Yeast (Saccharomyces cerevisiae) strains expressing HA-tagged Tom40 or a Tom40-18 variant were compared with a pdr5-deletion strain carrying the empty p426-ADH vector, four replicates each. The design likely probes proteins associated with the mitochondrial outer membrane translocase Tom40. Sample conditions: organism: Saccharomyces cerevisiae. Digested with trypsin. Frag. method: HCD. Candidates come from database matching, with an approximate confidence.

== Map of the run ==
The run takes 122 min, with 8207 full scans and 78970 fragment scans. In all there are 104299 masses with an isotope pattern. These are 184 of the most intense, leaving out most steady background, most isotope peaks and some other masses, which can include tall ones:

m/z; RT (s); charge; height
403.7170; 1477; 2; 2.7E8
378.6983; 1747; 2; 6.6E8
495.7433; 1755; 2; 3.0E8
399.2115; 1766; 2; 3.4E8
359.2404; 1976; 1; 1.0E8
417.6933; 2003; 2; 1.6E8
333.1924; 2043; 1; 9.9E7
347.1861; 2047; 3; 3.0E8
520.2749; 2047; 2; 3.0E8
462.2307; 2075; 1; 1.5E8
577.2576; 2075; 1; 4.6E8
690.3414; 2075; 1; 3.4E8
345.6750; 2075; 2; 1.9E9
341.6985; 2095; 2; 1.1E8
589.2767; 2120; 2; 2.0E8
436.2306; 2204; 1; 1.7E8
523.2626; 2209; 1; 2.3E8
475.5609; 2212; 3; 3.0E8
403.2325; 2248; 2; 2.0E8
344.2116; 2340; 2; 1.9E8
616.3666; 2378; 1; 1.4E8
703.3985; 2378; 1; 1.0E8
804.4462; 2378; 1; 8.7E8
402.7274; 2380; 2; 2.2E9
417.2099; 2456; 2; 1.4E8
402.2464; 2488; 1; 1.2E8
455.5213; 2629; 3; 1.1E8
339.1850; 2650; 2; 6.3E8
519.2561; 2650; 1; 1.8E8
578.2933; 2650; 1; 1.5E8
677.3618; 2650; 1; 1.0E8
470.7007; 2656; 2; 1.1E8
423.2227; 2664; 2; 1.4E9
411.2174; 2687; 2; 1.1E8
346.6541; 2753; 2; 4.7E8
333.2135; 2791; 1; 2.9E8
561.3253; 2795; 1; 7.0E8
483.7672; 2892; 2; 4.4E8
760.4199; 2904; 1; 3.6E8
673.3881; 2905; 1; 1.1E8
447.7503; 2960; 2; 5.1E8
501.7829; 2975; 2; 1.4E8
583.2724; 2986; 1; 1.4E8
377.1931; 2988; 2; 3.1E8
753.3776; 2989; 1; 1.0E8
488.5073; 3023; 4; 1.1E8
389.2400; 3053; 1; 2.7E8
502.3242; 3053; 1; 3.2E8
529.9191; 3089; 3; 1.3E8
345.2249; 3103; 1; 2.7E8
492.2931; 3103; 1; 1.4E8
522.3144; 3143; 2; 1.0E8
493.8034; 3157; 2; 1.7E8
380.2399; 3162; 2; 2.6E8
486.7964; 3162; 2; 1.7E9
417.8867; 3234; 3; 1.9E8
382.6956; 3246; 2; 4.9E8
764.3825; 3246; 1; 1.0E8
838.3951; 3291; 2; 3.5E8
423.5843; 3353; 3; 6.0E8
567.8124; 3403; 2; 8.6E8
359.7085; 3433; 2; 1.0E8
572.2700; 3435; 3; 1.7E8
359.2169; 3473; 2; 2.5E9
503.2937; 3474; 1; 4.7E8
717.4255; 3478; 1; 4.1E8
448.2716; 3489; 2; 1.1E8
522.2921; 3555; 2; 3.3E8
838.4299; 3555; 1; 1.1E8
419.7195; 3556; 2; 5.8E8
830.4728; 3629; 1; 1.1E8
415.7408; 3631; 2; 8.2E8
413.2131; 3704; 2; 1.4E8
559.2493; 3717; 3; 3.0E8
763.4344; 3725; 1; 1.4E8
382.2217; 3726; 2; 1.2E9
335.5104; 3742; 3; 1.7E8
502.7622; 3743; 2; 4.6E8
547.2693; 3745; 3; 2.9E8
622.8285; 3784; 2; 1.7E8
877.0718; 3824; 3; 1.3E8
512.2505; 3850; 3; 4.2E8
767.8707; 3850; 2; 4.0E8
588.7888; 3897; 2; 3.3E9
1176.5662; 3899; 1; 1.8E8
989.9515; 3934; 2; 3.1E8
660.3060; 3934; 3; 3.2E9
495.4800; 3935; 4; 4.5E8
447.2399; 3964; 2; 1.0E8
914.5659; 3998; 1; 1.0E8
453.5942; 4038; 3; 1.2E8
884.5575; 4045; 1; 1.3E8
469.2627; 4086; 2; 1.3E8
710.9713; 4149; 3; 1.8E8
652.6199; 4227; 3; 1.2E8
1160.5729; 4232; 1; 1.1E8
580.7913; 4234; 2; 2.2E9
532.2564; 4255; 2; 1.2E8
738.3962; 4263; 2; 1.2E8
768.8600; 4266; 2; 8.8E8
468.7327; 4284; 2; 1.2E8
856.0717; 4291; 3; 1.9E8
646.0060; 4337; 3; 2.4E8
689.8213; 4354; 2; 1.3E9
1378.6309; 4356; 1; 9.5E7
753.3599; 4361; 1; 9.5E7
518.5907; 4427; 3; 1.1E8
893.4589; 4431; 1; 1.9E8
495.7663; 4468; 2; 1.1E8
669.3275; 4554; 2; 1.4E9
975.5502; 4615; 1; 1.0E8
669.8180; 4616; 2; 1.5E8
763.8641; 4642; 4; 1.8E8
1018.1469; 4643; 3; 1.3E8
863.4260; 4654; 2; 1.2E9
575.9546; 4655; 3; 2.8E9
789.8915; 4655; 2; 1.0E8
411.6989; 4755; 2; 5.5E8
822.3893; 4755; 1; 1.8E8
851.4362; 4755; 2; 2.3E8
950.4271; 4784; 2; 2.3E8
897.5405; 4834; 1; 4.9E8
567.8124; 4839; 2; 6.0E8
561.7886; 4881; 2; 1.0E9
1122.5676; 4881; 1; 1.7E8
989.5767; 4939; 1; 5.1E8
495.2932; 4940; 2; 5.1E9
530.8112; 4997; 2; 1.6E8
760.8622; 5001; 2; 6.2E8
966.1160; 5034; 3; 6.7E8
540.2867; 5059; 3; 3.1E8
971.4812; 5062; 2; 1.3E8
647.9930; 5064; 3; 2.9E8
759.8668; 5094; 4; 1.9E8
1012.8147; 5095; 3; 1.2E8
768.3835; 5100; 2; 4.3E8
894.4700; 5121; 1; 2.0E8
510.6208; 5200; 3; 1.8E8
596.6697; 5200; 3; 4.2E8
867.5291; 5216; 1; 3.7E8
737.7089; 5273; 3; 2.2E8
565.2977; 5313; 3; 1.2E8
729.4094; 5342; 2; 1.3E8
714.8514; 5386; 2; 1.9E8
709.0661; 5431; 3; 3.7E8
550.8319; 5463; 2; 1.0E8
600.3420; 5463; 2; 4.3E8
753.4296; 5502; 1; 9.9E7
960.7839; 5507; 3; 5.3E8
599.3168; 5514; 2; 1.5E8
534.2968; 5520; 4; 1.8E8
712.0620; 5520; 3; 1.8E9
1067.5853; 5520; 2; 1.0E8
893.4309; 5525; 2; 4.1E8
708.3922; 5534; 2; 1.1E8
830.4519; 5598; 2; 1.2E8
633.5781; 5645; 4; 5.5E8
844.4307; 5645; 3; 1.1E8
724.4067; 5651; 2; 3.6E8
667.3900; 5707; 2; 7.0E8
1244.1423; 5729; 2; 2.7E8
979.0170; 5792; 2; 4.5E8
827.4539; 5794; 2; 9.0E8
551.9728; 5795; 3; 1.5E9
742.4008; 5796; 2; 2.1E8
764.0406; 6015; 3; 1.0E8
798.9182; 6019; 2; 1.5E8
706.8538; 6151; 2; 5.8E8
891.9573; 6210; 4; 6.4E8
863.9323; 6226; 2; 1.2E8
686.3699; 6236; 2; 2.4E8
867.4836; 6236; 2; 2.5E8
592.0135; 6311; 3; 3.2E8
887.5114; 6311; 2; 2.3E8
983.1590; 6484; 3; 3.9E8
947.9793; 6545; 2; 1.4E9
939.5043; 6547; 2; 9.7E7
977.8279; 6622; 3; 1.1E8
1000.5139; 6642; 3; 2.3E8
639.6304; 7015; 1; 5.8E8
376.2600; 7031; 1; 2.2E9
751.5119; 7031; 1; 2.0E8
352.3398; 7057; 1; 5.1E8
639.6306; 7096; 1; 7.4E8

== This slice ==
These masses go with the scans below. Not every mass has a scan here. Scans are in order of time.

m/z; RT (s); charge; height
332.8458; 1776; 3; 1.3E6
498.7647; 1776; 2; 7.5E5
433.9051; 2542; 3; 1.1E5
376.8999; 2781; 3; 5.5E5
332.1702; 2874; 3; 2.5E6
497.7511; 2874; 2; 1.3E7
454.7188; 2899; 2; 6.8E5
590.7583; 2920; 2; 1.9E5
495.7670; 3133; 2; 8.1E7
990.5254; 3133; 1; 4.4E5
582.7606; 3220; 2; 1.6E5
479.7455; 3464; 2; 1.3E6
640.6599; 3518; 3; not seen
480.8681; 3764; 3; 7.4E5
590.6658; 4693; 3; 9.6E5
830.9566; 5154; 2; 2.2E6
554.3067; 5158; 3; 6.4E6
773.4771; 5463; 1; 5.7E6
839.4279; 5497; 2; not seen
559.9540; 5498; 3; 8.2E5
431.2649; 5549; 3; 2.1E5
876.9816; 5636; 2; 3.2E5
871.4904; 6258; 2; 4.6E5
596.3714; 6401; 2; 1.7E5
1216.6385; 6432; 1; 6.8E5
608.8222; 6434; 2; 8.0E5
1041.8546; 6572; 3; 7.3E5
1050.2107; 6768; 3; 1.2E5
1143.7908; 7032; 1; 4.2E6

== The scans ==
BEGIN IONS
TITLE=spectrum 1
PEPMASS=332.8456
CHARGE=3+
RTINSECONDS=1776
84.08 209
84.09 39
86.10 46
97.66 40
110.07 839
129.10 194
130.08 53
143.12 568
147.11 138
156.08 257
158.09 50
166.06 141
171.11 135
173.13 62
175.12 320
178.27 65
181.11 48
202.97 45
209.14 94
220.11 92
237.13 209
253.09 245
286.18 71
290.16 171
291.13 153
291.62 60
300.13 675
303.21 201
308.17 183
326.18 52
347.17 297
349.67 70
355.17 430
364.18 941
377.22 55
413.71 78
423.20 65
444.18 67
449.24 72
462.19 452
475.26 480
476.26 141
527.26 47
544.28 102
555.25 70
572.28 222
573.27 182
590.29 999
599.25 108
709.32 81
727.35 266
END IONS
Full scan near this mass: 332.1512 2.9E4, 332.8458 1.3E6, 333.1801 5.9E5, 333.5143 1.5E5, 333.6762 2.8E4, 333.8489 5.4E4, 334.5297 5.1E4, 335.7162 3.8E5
Labelled peaks:
y1	147.11
y2	303.21
y4	475.26
y5	590.29
y6	727.35
y6^2	364.18
y7^2	413.71
y8^2	449.24
b2	171.11
y1-18	129.10
y1-17	130.08
y2-17	286.18
y5-18	572.28
y5-17	573.27
y6-18^2	355.17
a2	143.12
internal-VH-28	209.14
internal-VH	237.13
internal-HN[+0.9840]	253.09
internal-AVH	308.17
internal-AVHN[+0.9840]	423.20
internal-N[+0.9840]GDR	444.18
immonium K-17	84.08
immonium H	110.07
Match: VAVHN[+0.9840]GDRK
P(correct): 99%
Also possible: none found

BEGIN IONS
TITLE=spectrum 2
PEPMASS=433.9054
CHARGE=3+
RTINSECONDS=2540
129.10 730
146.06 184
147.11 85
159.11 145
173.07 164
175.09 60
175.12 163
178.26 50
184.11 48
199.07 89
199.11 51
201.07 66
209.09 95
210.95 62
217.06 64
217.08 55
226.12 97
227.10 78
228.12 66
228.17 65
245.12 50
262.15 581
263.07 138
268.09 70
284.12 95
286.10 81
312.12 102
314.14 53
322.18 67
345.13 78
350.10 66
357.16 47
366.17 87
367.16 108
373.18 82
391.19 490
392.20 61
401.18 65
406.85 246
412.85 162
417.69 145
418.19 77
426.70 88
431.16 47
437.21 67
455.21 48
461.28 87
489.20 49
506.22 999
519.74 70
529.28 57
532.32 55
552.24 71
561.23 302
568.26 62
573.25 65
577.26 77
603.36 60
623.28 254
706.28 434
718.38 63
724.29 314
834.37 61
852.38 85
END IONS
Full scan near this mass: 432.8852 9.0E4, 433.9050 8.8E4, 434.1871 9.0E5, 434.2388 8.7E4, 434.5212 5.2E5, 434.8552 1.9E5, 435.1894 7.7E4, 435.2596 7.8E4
Labelled peaks:
y1	147.11
y4	461.28
y5	532.32
y6	603.36
y7	718.38
y10^2	529.28
y1-18	129.10
b2-17	226.12
Match: NKPEIDAATGRK
P(correct): 90%
Also possible: none found

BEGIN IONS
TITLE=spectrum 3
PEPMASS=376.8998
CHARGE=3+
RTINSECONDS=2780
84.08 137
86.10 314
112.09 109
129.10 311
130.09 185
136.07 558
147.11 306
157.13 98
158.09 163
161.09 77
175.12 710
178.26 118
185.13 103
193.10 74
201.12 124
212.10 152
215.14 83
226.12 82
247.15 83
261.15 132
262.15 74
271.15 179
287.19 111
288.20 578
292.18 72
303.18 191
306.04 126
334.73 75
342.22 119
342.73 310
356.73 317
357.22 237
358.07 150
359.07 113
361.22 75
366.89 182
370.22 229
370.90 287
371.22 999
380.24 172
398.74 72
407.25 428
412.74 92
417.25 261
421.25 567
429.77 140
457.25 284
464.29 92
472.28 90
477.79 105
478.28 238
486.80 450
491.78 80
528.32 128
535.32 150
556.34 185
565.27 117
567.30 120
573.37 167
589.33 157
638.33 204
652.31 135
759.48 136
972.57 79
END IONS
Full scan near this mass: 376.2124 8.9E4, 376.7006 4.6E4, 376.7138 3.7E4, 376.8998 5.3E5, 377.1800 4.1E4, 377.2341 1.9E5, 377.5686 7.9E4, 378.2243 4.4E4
Labelled peaks:
y1	175.12
y2	288.20
y5	573.37
y5^2	287.19
y7	759.48
y7^2	380.24
y8^2	429.77
b3	271.15
b4	370.22
b5	457.25
b9^2	421.25
b10^2	477.79
y1-17	158.09
b9-17^2	412.74
a4	342.22
p-18^3	370.90
p-17^3	371.22
internal-AL-28	157.13
internal-AL	185.13
internal-LT	215.14
immonium L/I	86.10
immonium R-17	112.09
Match: GGRVSVLTALR
P(correct): 95%
Also possible: none found

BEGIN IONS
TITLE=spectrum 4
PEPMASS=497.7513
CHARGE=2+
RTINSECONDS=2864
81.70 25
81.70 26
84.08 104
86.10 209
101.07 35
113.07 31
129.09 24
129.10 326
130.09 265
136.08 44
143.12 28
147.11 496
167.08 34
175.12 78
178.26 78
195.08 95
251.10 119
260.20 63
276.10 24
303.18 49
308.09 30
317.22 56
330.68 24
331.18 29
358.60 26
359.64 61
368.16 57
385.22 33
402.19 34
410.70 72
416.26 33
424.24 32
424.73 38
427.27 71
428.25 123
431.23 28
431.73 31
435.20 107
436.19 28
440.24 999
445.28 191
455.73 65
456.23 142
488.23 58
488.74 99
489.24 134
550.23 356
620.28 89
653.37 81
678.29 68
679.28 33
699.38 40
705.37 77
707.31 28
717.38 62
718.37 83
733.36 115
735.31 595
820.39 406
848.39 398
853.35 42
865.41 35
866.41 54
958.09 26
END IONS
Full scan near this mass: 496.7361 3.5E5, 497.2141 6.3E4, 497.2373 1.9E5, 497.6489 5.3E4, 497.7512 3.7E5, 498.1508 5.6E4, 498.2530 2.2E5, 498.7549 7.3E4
Labelled peaks:
y1	147.11
y2	260.20
y3	317.22
y4	445.28
y7^2	440.24
b3	435.20
b4	550.23
b5	678.29
b6	735.31
b6^2	368.16
b7	848.39
y1-18	129.10
y1-17	130.09
y4-18	427.27
y4-17	428.25
y6-17	699.38
y7-18^2	431.23
y7-17^2	431.73
b6-17^2	359.64
a2	251.10
a6	707.31
a7	820.39
p-17^2	489.24
immonium K-17	84.08
immonium L/I	86.10
immonium Q	101.07
immonium Y	136.08
Match: DYRDQGIK
P(correct): 98%
Also possible: none found

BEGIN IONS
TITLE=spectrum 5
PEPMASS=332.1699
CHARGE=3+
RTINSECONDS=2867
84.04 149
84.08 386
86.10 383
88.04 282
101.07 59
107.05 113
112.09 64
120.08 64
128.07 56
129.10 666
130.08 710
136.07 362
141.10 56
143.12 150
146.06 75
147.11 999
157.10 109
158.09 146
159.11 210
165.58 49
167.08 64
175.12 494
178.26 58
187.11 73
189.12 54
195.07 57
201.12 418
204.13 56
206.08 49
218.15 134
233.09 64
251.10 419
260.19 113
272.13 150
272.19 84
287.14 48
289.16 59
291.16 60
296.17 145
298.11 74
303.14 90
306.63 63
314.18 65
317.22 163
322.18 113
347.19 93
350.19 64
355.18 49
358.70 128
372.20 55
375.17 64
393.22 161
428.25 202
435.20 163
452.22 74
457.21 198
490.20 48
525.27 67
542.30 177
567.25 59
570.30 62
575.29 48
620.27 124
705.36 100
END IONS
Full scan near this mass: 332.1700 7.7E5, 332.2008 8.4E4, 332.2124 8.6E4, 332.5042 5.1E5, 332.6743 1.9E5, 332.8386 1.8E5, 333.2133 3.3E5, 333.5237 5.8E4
Same neutral mass as scan 4, in a different charge state and at about the same time. The peaks in common include scan 4's b3, y1, y2 and y3.
Labelled peaks:
y1	147.11
y2	260.19
y3	317.22
y3^2	159.11
y6^2	358.70
b3	435.20
y1-18	129.10
y1-17	130.08
y4-17	428.25
y6-17^2	350.19
a1	88.04
a2	251.10
internal-RD	272.13
internal-RDQG	457.21
immonium Q-17	84.04
immonium K-17	84.08
immonium L/I	86.10
immonium Q	101.07
immonium R-17	112.09
immonium Y	136.07
Match: DYRDQGIK
P(correct): 95%
Also possible: none found

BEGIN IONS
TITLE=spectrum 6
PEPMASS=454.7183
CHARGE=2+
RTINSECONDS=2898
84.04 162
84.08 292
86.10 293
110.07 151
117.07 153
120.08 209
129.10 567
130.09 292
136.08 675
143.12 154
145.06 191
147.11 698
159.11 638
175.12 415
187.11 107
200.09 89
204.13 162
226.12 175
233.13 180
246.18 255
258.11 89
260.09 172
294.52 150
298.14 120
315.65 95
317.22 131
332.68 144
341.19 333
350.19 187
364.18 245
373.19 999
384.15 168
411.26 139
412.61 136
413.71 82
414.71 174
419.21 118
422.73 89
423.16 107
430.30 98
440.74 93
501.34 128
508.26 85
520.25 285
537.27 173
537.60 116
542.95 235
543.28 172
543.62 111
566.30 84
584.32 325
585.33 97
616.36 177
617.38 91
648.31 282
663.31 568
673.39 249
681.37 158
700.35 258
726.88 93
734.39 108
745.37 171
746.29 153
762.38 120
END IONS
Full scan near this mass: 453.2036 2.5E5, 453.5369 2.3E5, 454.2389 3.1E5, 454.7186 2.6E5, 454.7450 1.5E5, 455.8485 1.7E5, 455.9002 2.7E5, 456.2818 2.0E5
Labelled peaks:
y1	175.12
y3	419.21
y4	520.25
y5	648.31
y6	745.37
y6^2	373.19
y5-64	584.32
y5-18^2	315.65
y6-64	681.37
y6-64^2	341.19
y6-18^2	364.18
a2	233.13
immonium Q-17	84.04
immonium Y	136.08
Match: YPQTPM[+15.9949]R
P(correct): 98%
Also possible: none found

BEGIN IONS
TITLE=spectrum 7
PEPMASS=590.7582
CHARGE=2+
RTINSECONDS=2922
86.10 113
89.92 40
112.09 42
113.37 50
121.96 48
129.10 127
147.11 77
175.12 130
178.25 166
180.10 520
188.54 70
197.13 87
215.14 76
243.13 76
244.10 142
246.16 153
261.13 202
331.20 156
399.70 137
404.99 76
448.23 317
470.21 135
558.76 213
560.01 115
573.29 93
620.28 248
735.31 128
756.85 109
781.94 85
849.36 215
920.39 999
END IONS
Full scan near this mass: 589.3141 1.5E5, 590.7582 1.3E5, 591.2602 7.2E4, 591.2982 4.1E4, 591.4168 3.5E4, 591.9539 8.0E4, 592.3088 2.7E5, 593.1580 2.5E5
Labelled peaks:
y1	175.12
y5	620.28
y6	735.31
y7	849.36
y8	920.39
b2	261.13
b2-64	197.13
p-64^2	558.76
immonium L/I	86.10
immonium R-17	112.09
Match: IM[+15.9949]ANDGC[+71.0371]VDR
P(correct): 90%
Also possible: none found

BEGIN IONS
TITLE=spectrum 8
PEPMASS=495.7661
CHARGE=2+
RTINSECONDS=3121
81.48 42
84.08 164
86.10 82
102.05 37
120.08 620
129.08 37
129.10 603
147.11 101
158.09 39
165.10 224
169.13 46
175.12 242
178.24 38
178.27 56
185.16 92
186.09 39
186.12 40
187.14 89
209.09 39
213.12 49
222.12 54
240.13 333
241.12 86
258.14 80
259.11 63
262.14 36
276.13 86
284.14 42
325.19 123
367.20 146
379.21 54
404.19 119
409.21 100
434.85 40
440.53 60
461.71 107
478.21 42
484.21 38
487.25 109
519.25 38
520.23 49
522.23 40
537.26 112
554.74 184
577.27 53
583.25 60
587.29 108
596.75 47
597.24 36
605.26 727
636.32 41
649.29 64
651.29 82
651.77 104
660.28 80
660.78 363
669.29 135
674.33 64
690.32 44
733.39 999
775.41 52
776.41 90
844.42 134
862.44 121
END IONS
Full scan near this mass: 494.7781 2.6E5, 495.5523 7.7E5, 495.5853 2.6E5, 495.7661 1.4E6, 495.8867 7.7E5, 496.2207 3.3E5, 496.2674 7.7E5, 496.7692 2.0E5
Labelled peaks:
y1	147.11
y2	262.14
y3	409.21
y4	537.26
y6	733.39
y6^2	367.20
y7	862.44
b2	258.14
b7	844.42
y1-18	129.10
y4-18	519.25
y4-17	520.23
b2-18	240.13
p-17^2	487.25
internal-PVQ	325.19
internal-PVQFD	587.29
immonium K-17	84.08
immonium E	102.05
immonium F	120.08
Match: KEPVQFDK
P(correct): 99%
Also possible: none found

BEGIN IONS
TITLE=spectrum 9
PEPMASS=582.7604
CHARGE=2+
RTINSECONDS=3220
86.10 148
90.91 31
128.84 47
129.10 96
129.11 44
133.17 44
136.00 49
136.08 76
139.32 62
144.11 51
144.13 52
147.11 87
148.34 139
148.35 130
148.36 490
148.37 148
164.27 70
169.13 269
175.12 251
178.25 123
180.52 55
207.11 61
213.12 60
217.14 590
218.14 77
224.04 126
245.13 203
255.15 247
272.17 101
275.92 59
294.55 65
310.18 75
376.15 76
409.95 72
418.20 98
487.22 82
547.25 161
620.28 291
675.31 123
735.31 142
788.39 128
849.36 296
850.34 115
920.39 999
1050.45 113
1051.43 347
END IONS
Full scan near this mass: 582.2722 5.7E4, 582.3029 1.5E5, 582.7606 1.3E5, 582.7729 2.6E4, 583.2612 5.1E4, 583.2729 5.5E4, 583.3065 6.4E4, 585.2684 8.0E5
Against scan 7, this peptide measures about 16.00 Da lighter. Recurring here: scan 7's y1, y5, y6, y7 and y8. Moved by the same mass: that scan's b2 to 245.13.
Labelled peaks:
y1	175.12
y5	620.28
y6	735.31
y7	849.36
y8	920.39
y9	1051.43
b2	245.13
a2	217.14
immonium L/I	86.10
Match: IMANDGC[+71.0371]VDR
P(correct): 90%
Also possible: none found

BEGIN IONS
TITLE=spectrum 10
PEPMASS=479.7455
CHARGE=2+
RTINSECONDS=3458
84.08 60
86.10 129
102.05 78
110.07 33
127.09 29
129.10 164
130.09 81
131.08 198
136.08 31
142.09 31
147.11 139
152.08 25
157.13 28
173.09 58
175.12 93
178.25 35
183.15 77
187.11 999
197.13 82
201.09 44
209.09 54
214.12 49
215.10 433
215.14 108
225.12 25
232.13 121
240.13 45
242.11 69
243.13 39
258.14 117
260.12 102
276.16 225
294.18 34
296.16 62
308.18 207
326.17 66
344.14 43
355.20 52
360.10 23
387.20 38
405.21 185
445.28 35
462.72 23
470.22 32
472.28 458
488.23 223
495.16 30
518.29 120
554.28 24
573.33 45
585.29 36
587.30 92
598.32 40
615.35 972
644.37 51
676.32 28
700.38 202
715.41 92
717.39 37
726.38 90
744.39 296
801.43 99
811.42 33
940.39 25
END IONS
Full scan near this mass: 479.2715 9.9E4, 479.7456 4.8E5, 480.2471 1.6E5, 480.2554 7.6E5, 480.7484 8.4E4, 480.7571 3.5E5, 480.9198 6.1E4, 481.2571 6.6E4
Labelled peaks:
y1	175.12
y2	276.16
y3	405.21
y4	518.29
y5	615.35
y5^2	308.18
y6	744.39
b2	215.10
b3	344.14
b5	554.28
y3-18	387.20
y5-17	598.32
y6-18	726.38
a2	187.11
internal-IE-28	215.14
internal-IE-18	225.12
internal-IE	243.13
internal-VEP	326.17
immonium L/I	86.10
immonium E	102.05
Match: DVEPIETR
P(correct): 99%
Also possible: none found

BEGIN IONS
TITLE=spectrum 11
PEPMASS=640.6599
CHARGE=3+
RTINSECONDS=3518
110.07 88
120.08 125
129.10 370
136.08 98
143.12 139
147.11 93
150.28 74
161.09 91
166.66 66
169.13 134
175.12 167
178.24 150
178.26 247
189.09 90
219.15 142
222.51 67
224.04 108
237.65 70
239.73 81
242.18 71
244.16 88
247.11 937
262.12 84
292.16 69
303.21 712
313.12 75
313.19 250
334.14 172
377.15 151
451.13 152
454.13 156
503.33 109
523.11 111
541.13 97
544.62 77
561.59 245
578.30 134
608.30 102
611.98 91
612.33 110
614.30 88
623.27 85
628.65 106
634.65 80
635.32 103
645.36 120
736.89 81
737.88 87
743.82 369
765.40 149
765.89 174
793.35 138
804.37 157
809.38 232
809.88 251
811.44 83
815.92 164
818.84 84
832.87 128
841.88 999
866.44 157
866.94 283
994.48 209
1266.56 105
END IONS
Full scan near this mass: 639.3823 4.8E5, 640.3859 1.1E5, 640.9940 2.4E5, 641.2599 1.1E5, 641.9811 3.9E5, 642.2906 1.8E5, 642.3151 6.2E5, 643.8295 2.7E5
Labelled peaks: none
Match: unknown

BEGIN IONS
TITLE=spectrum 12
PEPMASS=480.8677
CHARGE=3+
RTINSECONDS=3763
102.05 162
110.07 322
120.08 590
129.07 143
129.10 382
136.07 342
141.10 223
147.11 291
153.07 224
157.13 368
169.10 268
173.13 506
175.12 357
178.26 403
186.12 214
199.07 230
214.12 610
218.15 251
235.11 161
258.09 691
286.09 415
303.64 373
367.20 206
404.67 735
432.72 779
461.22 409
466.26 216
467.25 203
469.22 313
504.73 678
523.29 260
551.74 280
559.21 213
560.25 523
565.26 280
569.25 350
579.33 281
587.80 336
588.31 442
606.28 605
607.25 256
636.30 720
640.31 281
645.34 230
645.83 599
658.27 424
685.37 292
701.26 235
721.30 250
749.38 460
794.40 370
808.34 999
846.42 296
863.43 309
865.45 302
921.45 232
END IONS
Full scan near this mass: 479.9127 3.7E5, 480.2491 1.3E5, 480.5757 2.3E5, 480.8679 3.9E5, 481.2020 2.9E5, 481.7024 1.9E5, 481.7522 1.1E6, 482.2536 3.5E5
Labelled peaks:
y1	175.12
y3	469.22
y4	606.28
y4^2	303.64
y6	808.34
y6^2	404.67
y7^2	461.22
y8^2	504.73
y9^2	569.25
y9-18^2	560.25
b2-18	286.09
a1	102.05
immonium H	110.07
immonium Y	136.07
Match: EC[+71.0371]ESISDHMYR
P(correct): 90%
Also possible: none found

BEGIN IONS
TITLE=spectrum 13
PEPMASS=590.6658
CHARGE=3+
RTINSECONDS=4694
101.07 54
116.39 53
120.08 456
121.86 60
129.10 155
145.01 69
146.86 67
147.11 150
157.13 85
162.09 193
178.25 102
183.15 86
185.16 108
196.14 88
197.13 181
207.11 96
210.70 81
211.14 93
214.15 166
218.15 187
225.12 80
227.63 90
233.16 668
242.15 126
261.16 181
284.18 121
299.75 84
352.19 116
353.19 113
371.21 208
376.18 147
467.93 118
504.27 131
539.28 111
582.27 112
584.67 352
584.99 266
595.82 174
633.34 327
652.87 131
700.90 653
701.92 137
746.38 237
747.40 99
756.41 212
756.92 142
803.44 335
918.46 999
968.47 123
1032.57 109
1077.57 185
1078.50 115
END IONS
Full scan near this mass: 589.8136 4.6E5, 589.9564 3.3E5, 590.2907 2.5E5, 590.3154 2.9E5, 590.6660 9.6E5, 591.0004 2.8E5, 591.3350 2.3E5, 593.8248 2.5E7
Labelled peaks:
y1	147.11
y2	218.15
y9	1077.57
y9^2	539.28
y10^2	595.82
y12^2	700.90
b2	242.15
y1-18	129.10
y13-17^2	756.41
b2-17	225.12
b3-18	352.19
b14-18^2	803.44
a1	101.07
a2	214.15
p-18^3	584.67
p-17^3	584.99
Match: QLQPILC[+71.0371]SKEELVAK
P(correct): 90%
Also possible: none found

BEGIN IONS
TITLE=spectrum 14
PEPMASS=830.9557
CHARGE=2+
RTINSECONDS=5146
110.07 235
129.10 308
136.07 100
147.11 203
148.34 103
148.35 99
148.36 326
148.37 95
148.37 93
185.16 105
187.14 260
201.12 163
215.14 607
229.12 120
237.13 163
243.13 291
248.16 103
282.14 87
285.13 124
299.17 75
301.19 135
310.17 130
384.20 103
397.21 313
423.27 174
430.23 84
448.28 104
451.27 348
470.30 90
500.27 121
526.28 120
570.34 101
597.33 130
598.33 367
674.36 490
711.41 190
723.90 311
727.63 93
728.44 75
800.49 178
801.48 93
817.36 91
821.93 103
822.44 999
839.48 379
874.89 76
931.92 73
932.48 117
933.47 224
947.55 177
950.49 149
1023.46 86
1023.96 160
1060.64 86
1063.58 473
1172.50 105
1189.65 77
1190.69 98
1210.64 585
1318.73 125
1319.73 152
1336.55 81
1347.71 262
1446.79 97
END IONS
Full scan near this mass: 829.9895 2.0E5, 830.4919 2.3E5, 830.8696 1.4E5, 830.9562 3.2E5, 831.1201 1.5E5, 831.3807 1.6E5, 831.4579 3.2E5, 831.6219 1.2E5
Labelled peaks:
y1	147.11
y2	310.17
y3	397.21
y5	597.33
y7	822.44
y8	950.49
y9	1063.58
y10	1210.64
y11	1347.71
y11^2	674.36
y12	1446.79
b2	215.14
b4	451.27
b5	598.33
b6	711.41
b7	839.48
y1-18	129.10
y8-18	932.48
y8-17	933.47
a2	187.14
a4	423.27
internal-SI	201.12
internal-VH	237.13
internal-HF	285.13
internal-VHF	384.20
internal-HFLQ	526.28
immonium H	110.07
immonium Y	136.07
Match: TIVHFLQPQSISYK
P(correct): 99%
Also possible: none found

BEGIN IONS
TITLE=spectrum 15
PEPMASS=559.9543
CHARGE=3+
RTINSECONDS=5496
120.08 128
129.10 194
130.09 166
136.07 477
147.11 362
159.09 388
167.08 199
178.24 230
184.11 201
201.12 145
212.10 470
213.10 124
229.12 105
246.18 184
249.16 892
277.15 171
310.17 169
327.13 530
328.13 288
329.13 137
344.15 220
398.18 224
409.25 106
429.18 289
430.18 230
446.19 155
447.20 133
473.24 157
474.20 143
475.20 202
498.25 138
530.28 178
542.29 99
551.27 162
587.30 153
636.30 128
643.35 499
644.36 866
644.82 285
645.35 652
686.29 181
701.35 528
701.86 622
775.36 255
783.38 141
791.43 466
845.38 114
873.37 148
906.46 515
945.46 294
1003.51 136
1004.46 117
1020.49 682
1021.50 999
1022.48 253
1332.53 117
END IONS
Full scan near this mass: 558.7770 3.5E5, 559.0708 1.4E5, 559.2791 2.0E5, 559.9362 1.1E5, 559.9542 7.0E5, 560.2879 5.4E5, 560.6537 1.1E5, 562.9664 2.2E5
Labelled peaks:
y1	147.11
y2	310.17
y3	409.25
y6	775.36
y8	945.46
y8^2	473.24
y10^2	587.30
y11^2	644.82
y12^2	701.35
b2	277.15
y1-18	129.10
y1-17	130.09
y11-17^2	636.30
a2	249.16
internal-LDD	344.15
immonium Y	136.07
y12^2 M+1	701.86
Match: LYLDDLGLHNDVYK
P(correct): 99%
Also possible: none found

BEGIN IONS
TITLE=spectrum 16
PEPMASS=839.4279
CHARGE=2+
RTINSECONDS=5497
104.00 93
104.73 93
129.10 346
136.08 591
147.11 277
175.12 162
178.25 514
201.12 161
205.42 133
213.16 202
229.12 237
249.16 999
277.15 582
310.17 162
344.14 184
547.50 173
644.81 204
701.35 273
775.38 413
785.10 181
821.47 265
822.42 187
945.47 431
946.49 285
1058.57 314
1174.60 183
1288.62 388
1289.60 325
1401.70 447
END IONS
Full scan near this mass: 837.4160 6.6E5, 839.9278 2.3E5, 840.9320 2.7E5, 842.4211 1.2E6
Same neutral mass as scan 15, in a different charge state and at about the same time. Shared peaks include that scan's b2, y1, y2, y6, y8, y11^2 and y12^2.
Labelled peaks:
y1	147.11
y2	310.17
y6	775.38
y8	945.47
y9	1058.57
y11	1288.62
y11^2	644.81
y12	1401.70
y12^2	701.35
b2	277.15
y1-18	129.10
a2	249.16
internal-LD-28	201.12
internal-LD	229.12
internal-LDD	344.14
immonium Y	136.08
Match: LYLDDLGLHNDVYK
P(correct): 99%
Also possible: none found

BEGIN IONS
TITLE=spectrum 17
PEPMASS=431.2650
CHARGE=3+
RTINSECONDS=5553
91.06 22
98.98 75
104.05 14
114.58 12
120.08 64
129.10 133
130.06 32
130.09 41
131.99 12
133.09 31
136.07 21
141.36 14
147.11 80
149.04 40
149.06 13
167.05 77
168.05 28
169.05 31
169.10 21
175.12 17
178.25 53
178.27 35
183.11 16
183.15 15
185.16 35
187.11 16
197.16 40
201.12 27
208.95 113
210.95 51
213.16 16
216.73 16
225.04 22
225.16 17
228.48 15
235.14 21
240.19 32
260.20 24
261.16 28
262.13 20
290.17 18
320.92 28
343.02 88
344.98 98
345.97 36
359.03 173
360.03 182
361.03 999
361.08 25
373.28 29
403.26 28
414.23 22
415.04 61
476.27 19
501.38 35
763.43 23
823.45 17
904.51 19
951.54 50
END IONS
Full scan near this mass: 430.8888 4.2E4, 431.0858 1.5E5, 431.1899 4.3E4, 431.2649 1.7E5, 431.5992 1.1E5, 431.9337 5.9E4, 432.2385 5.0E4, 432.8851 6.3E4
Labelled peaks:
y1	147.11
y2	260.20
y3	373.28
y4	501.38
y8	951.54
y8^2	476.27
y1-18	129.10
y1-17	130.09
b2-17	225.16
immonium M	104.05
immonium F	120.08
Match: KIVDGFMKLLK
P(correct): 90%
Also possible: none found

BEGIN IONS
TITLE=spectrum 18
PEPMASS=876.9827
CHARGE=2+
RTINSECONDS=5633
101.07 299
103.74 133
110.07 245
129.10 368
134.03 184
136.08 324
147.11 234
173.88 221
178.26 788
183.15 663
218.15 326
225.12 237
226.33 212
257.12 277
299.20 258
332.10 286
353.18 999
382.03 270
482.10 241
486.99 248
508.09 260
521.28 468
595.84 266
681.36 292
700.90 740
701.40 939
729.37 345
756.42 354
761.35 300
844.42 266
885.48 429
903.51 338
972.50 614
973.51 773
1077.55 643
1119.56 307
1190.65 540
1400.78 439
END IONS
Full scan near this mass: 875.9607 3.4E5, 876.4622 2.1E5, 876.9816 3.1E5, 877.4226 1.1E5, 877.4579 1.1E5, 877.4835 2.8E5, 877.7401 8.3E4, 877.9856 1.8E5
Against scan 13, the neutral mass is about 17.02 Da lighter. The peaks in common include scan 13's y1, y2, y9 and y12^2. Shifted by that mass: scan 13's b2 to 225.12.
Labelled peaks:
y1	147.11
y2	218.15
y8	903.51
y9	1077.55
y10	1190.65
y12	1400.78
y12^2	700.90
b2	225.12
b3	353.18
y1-18	129.10
y13-17^2	756.42
immonium Q	101.07
y12^2 M+1	701.40
Match: [-17.0265]-QLQPILC[+71.0371]SKEELVAK
P(correct): 90%
Also possible: none found

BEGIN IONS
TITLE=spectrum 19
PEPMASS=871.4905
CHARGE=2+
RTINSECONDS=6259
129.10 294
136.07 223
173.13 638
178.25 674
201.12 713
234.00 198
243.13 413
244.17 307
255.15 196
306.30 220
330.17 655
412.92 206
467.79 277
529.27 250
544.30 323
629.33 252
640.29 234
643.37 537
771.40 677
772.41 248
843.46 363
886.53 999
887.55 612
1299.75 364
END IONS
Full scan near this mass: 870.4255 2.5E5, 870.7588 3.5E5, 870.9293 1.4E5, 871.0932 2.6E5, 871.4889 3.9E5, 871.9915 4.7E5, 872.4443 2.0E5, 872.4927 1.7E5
Labelled peaks:
y2	244.17
y8	886.53
y12	1299.75
b2	201.12
b3	330.17
y1-18	129.10
a2	173.13
immonium Y	136.07
Match: SLELDAQVPLYLGVPK
P(correct): 90%
Also possible: none found

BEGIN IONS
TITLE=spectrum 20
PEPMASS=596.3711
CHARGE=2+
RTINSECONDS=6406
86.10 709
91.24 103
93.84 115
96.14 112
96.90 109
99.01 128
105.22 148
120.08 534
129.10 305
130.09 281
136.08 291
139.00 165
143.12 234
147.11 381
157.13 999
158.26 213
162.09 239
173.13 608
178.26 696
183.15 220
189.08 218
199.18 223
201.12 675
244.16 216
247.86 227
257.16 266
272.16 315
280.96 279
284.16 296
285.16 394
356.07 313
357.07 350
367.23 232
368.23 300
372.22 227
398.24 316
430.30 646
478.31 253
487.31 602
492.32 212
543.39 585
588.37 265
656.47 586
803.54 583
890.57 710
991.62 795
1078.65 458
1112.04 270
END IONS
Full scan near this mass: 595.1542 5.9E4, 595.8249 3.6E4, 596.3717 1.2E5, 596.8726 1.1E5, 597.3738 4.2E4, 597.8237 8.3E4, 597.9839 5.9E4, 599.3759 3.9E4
Labelled peaks:
y1	147.11
y4	430.30
y5	543.39
y6	656.47
y7	803.54
y8	890.57
y9	991.62
y10	1078.65
b2	201.12
y1-18	129.10
y1-17	130.09
y9-18^2	487.31
b3-18	284.16
a2	173.13
immonium L/I	86.10
immonium F	120.08
Match: LSTSFILGIIK
P(correct): 99%
Also possible: none found

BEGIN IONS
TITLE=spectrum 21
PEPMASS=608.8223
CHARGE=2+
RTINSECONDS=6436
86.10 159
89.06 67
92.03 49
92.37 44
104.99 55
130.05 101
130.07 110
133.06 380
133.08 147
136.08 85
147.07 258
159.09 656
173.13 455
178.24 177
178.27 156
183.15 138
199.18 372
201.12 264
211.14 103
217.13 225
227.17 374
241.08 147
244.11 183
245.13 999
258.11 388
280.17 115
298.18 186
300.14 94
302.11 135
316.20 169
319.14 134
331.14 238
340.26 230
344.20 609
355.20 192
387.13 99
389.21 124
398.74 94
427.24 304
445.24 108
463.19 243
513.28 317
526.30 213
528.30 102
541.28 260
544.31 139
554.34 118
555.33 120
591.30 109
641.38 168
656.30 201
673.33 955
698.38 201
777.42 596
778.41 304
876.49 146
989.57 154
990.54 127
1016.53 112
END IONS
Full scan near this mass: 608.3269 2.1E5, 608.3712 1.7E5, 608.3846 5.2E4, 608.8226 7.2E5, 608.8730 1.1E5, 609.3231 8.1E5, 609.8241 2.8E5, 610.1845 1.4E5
Labelled peaks:
y1	133.06
y2	319.14
y4	463.19
y6	673.33
y9	1016.53
b2	201.12
b3	298.18
b4	445.24
b5	544.31
b6	641.38
y2-17	302.11
y6-17	656.30
b3-18	280.17
b4-18	427.24
b5-18	526.30
a2	173.13
internal-SGW	331.14
internal-VPF	344.20
internal-PISG	355.20
internal-PISGW	541.28
internal-PFVPI	554.34
immonium L/I	86.10
immonium W	159.09
Match: TVPFVPISGWN
P(correct): 99%
Also possible: none found

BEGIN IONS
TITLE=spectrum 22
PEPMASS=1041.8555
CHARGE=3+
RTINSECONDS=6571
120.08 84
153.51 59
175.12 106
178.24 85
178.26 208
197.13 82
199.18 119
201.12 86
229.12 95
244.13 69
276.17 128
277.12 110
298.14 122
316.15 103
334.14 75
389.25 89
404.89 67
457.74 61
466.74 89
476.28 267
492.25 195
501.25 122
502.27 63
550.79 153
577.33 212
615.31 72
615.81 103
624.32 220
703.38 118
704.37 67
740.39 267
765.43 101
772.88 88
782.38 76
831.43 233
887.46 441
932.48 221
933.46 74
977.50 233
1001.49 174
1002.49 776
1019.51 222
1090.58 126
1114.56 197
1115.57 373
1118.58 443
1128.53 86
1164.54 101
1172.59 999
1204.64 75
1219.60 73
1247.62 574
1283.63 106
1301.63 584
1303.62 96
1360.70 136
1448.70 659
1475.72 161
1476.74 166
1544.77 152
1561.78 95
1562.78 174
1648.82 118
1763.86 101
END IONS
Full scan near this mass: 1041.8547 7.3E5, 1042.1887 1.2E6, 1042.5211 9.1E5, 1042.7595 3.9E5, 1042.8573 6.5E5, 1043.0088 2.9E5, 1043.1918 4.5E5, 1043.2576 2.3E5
Labelled peaks:
y1	175.12
y2	276.17
y3	389.25
y4	476.28
y5	577.33
y6	740.39
y7	887.46
y8	1002.49
y9	1115.57
y10	1172.59
y11	1301.63
y12	1448.70
y13	1561.78
y14	1648.82
y15	1763.86
b7	703.38
b8	831.43
b9	932.48
b9^2	466.74
b10	1019.51
b11	1118.58
b12	1247.62
b12^2	624.32
b13	1360.70
b14	1475.72
y11-18	1283.63
b6-17	615.31
b9-18^2	457.74
b10-18	1001.49
b10-18^2	501.25
b11-18^2	550.79
b12-17^2	615.81
b15-18	1544.77
b15-18^2	772.88
a11	1090.58
internal-LS	201.12
internal-VE	229.12
internal-FE	277.12
internal-SVE-18	298.14
internal-SVE	316.15
internal-FEG	334.14
immonium F	120.08
y13 M+1	1562.78
Match: RTLSSSAQTSVEIDSLFEGIDFYTSITR
P(correct): 99%
Also possible: none found

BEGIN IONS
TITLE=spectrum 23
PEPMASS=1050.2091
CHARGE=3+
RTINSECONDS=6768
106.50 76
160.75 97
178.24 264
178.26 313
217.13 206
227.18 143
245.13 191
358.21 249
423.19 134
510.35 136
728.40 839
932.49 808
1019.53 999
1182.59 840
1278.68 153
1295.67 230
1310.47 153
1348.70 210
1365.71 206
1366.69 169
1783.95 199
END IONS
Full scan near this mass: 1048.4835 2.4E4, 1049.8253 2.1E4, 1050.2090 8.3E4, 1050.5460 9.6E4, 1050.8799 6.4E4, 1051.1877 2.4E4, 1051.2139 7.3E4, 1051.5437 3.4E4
Labelled peaks:
y6	728.40
y8	932.49
y9	1019.53
y10	1182.59
y11	1295.67
b2	227.18
b11	1278.68
b12	1365.71
y3-17	358.21
internal-PF-28	217.13
internal-PF	245.13
Match: LILGIYTNENFSPFLMLYSGFPQQSLR
P(correct): 90%
Also possible: none found

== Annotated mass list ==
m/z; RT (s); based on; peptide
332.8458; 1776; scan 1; VAVHN[+0.9840]GDRK
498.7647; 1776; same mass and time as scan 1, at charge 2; VAVHN[+0.9840]GDRK
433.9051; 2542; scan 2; NKPEIDAATGRK
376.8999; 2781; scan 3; GGRVSVLTALR
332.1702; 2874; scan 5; DYRDQGIK
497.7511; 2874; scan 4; DYRDQGIK
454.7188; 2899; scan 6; YPQTPM[+15.9949]R
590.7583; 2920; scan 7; IM[+15.9949]ANDGC[+71.0371]VDR
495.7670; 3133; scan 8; KEPVQFDK
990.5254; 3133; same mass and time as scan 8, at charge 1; KEPVQFDK
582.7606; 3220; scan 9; IMANDGC[+71.0371]VDR
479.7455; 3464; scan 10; DVEPIETR
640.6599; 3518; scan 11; unknown
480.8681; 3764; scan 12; EC[+71.0371]ESISDHMYR
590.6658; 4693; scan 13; QLQPILC[+71.0371]SKEELVAK
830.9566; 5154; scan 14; TIVHFLQPQSISYK
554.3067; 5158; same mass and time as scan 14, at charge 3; TIVHFLQPQSISYK
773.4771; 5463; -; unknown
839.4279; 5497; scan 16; LYLDDLGLHNDVYK
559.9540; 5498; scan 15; LYLDDLGLHNDVYK
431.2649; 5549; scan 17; KIVDGFMKLLK
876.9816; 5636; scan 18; [-17.0265]-QLQPILC[+71.0371]SKEELVAK
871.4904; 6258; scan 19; SLELDAQVPLYLGVPK
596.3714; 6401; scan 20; LSTSFILGIIK
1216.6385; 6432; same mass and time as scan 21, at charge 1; TVPFVPISGWN
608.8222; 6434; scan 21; TVPFVPISGWN
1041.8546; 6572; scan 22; RTLSSSAQTSVEIDSLFEGIDFYTSITR
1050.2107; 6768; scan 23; LILGIYTNENFSPFLMLYSGFPQQSLR
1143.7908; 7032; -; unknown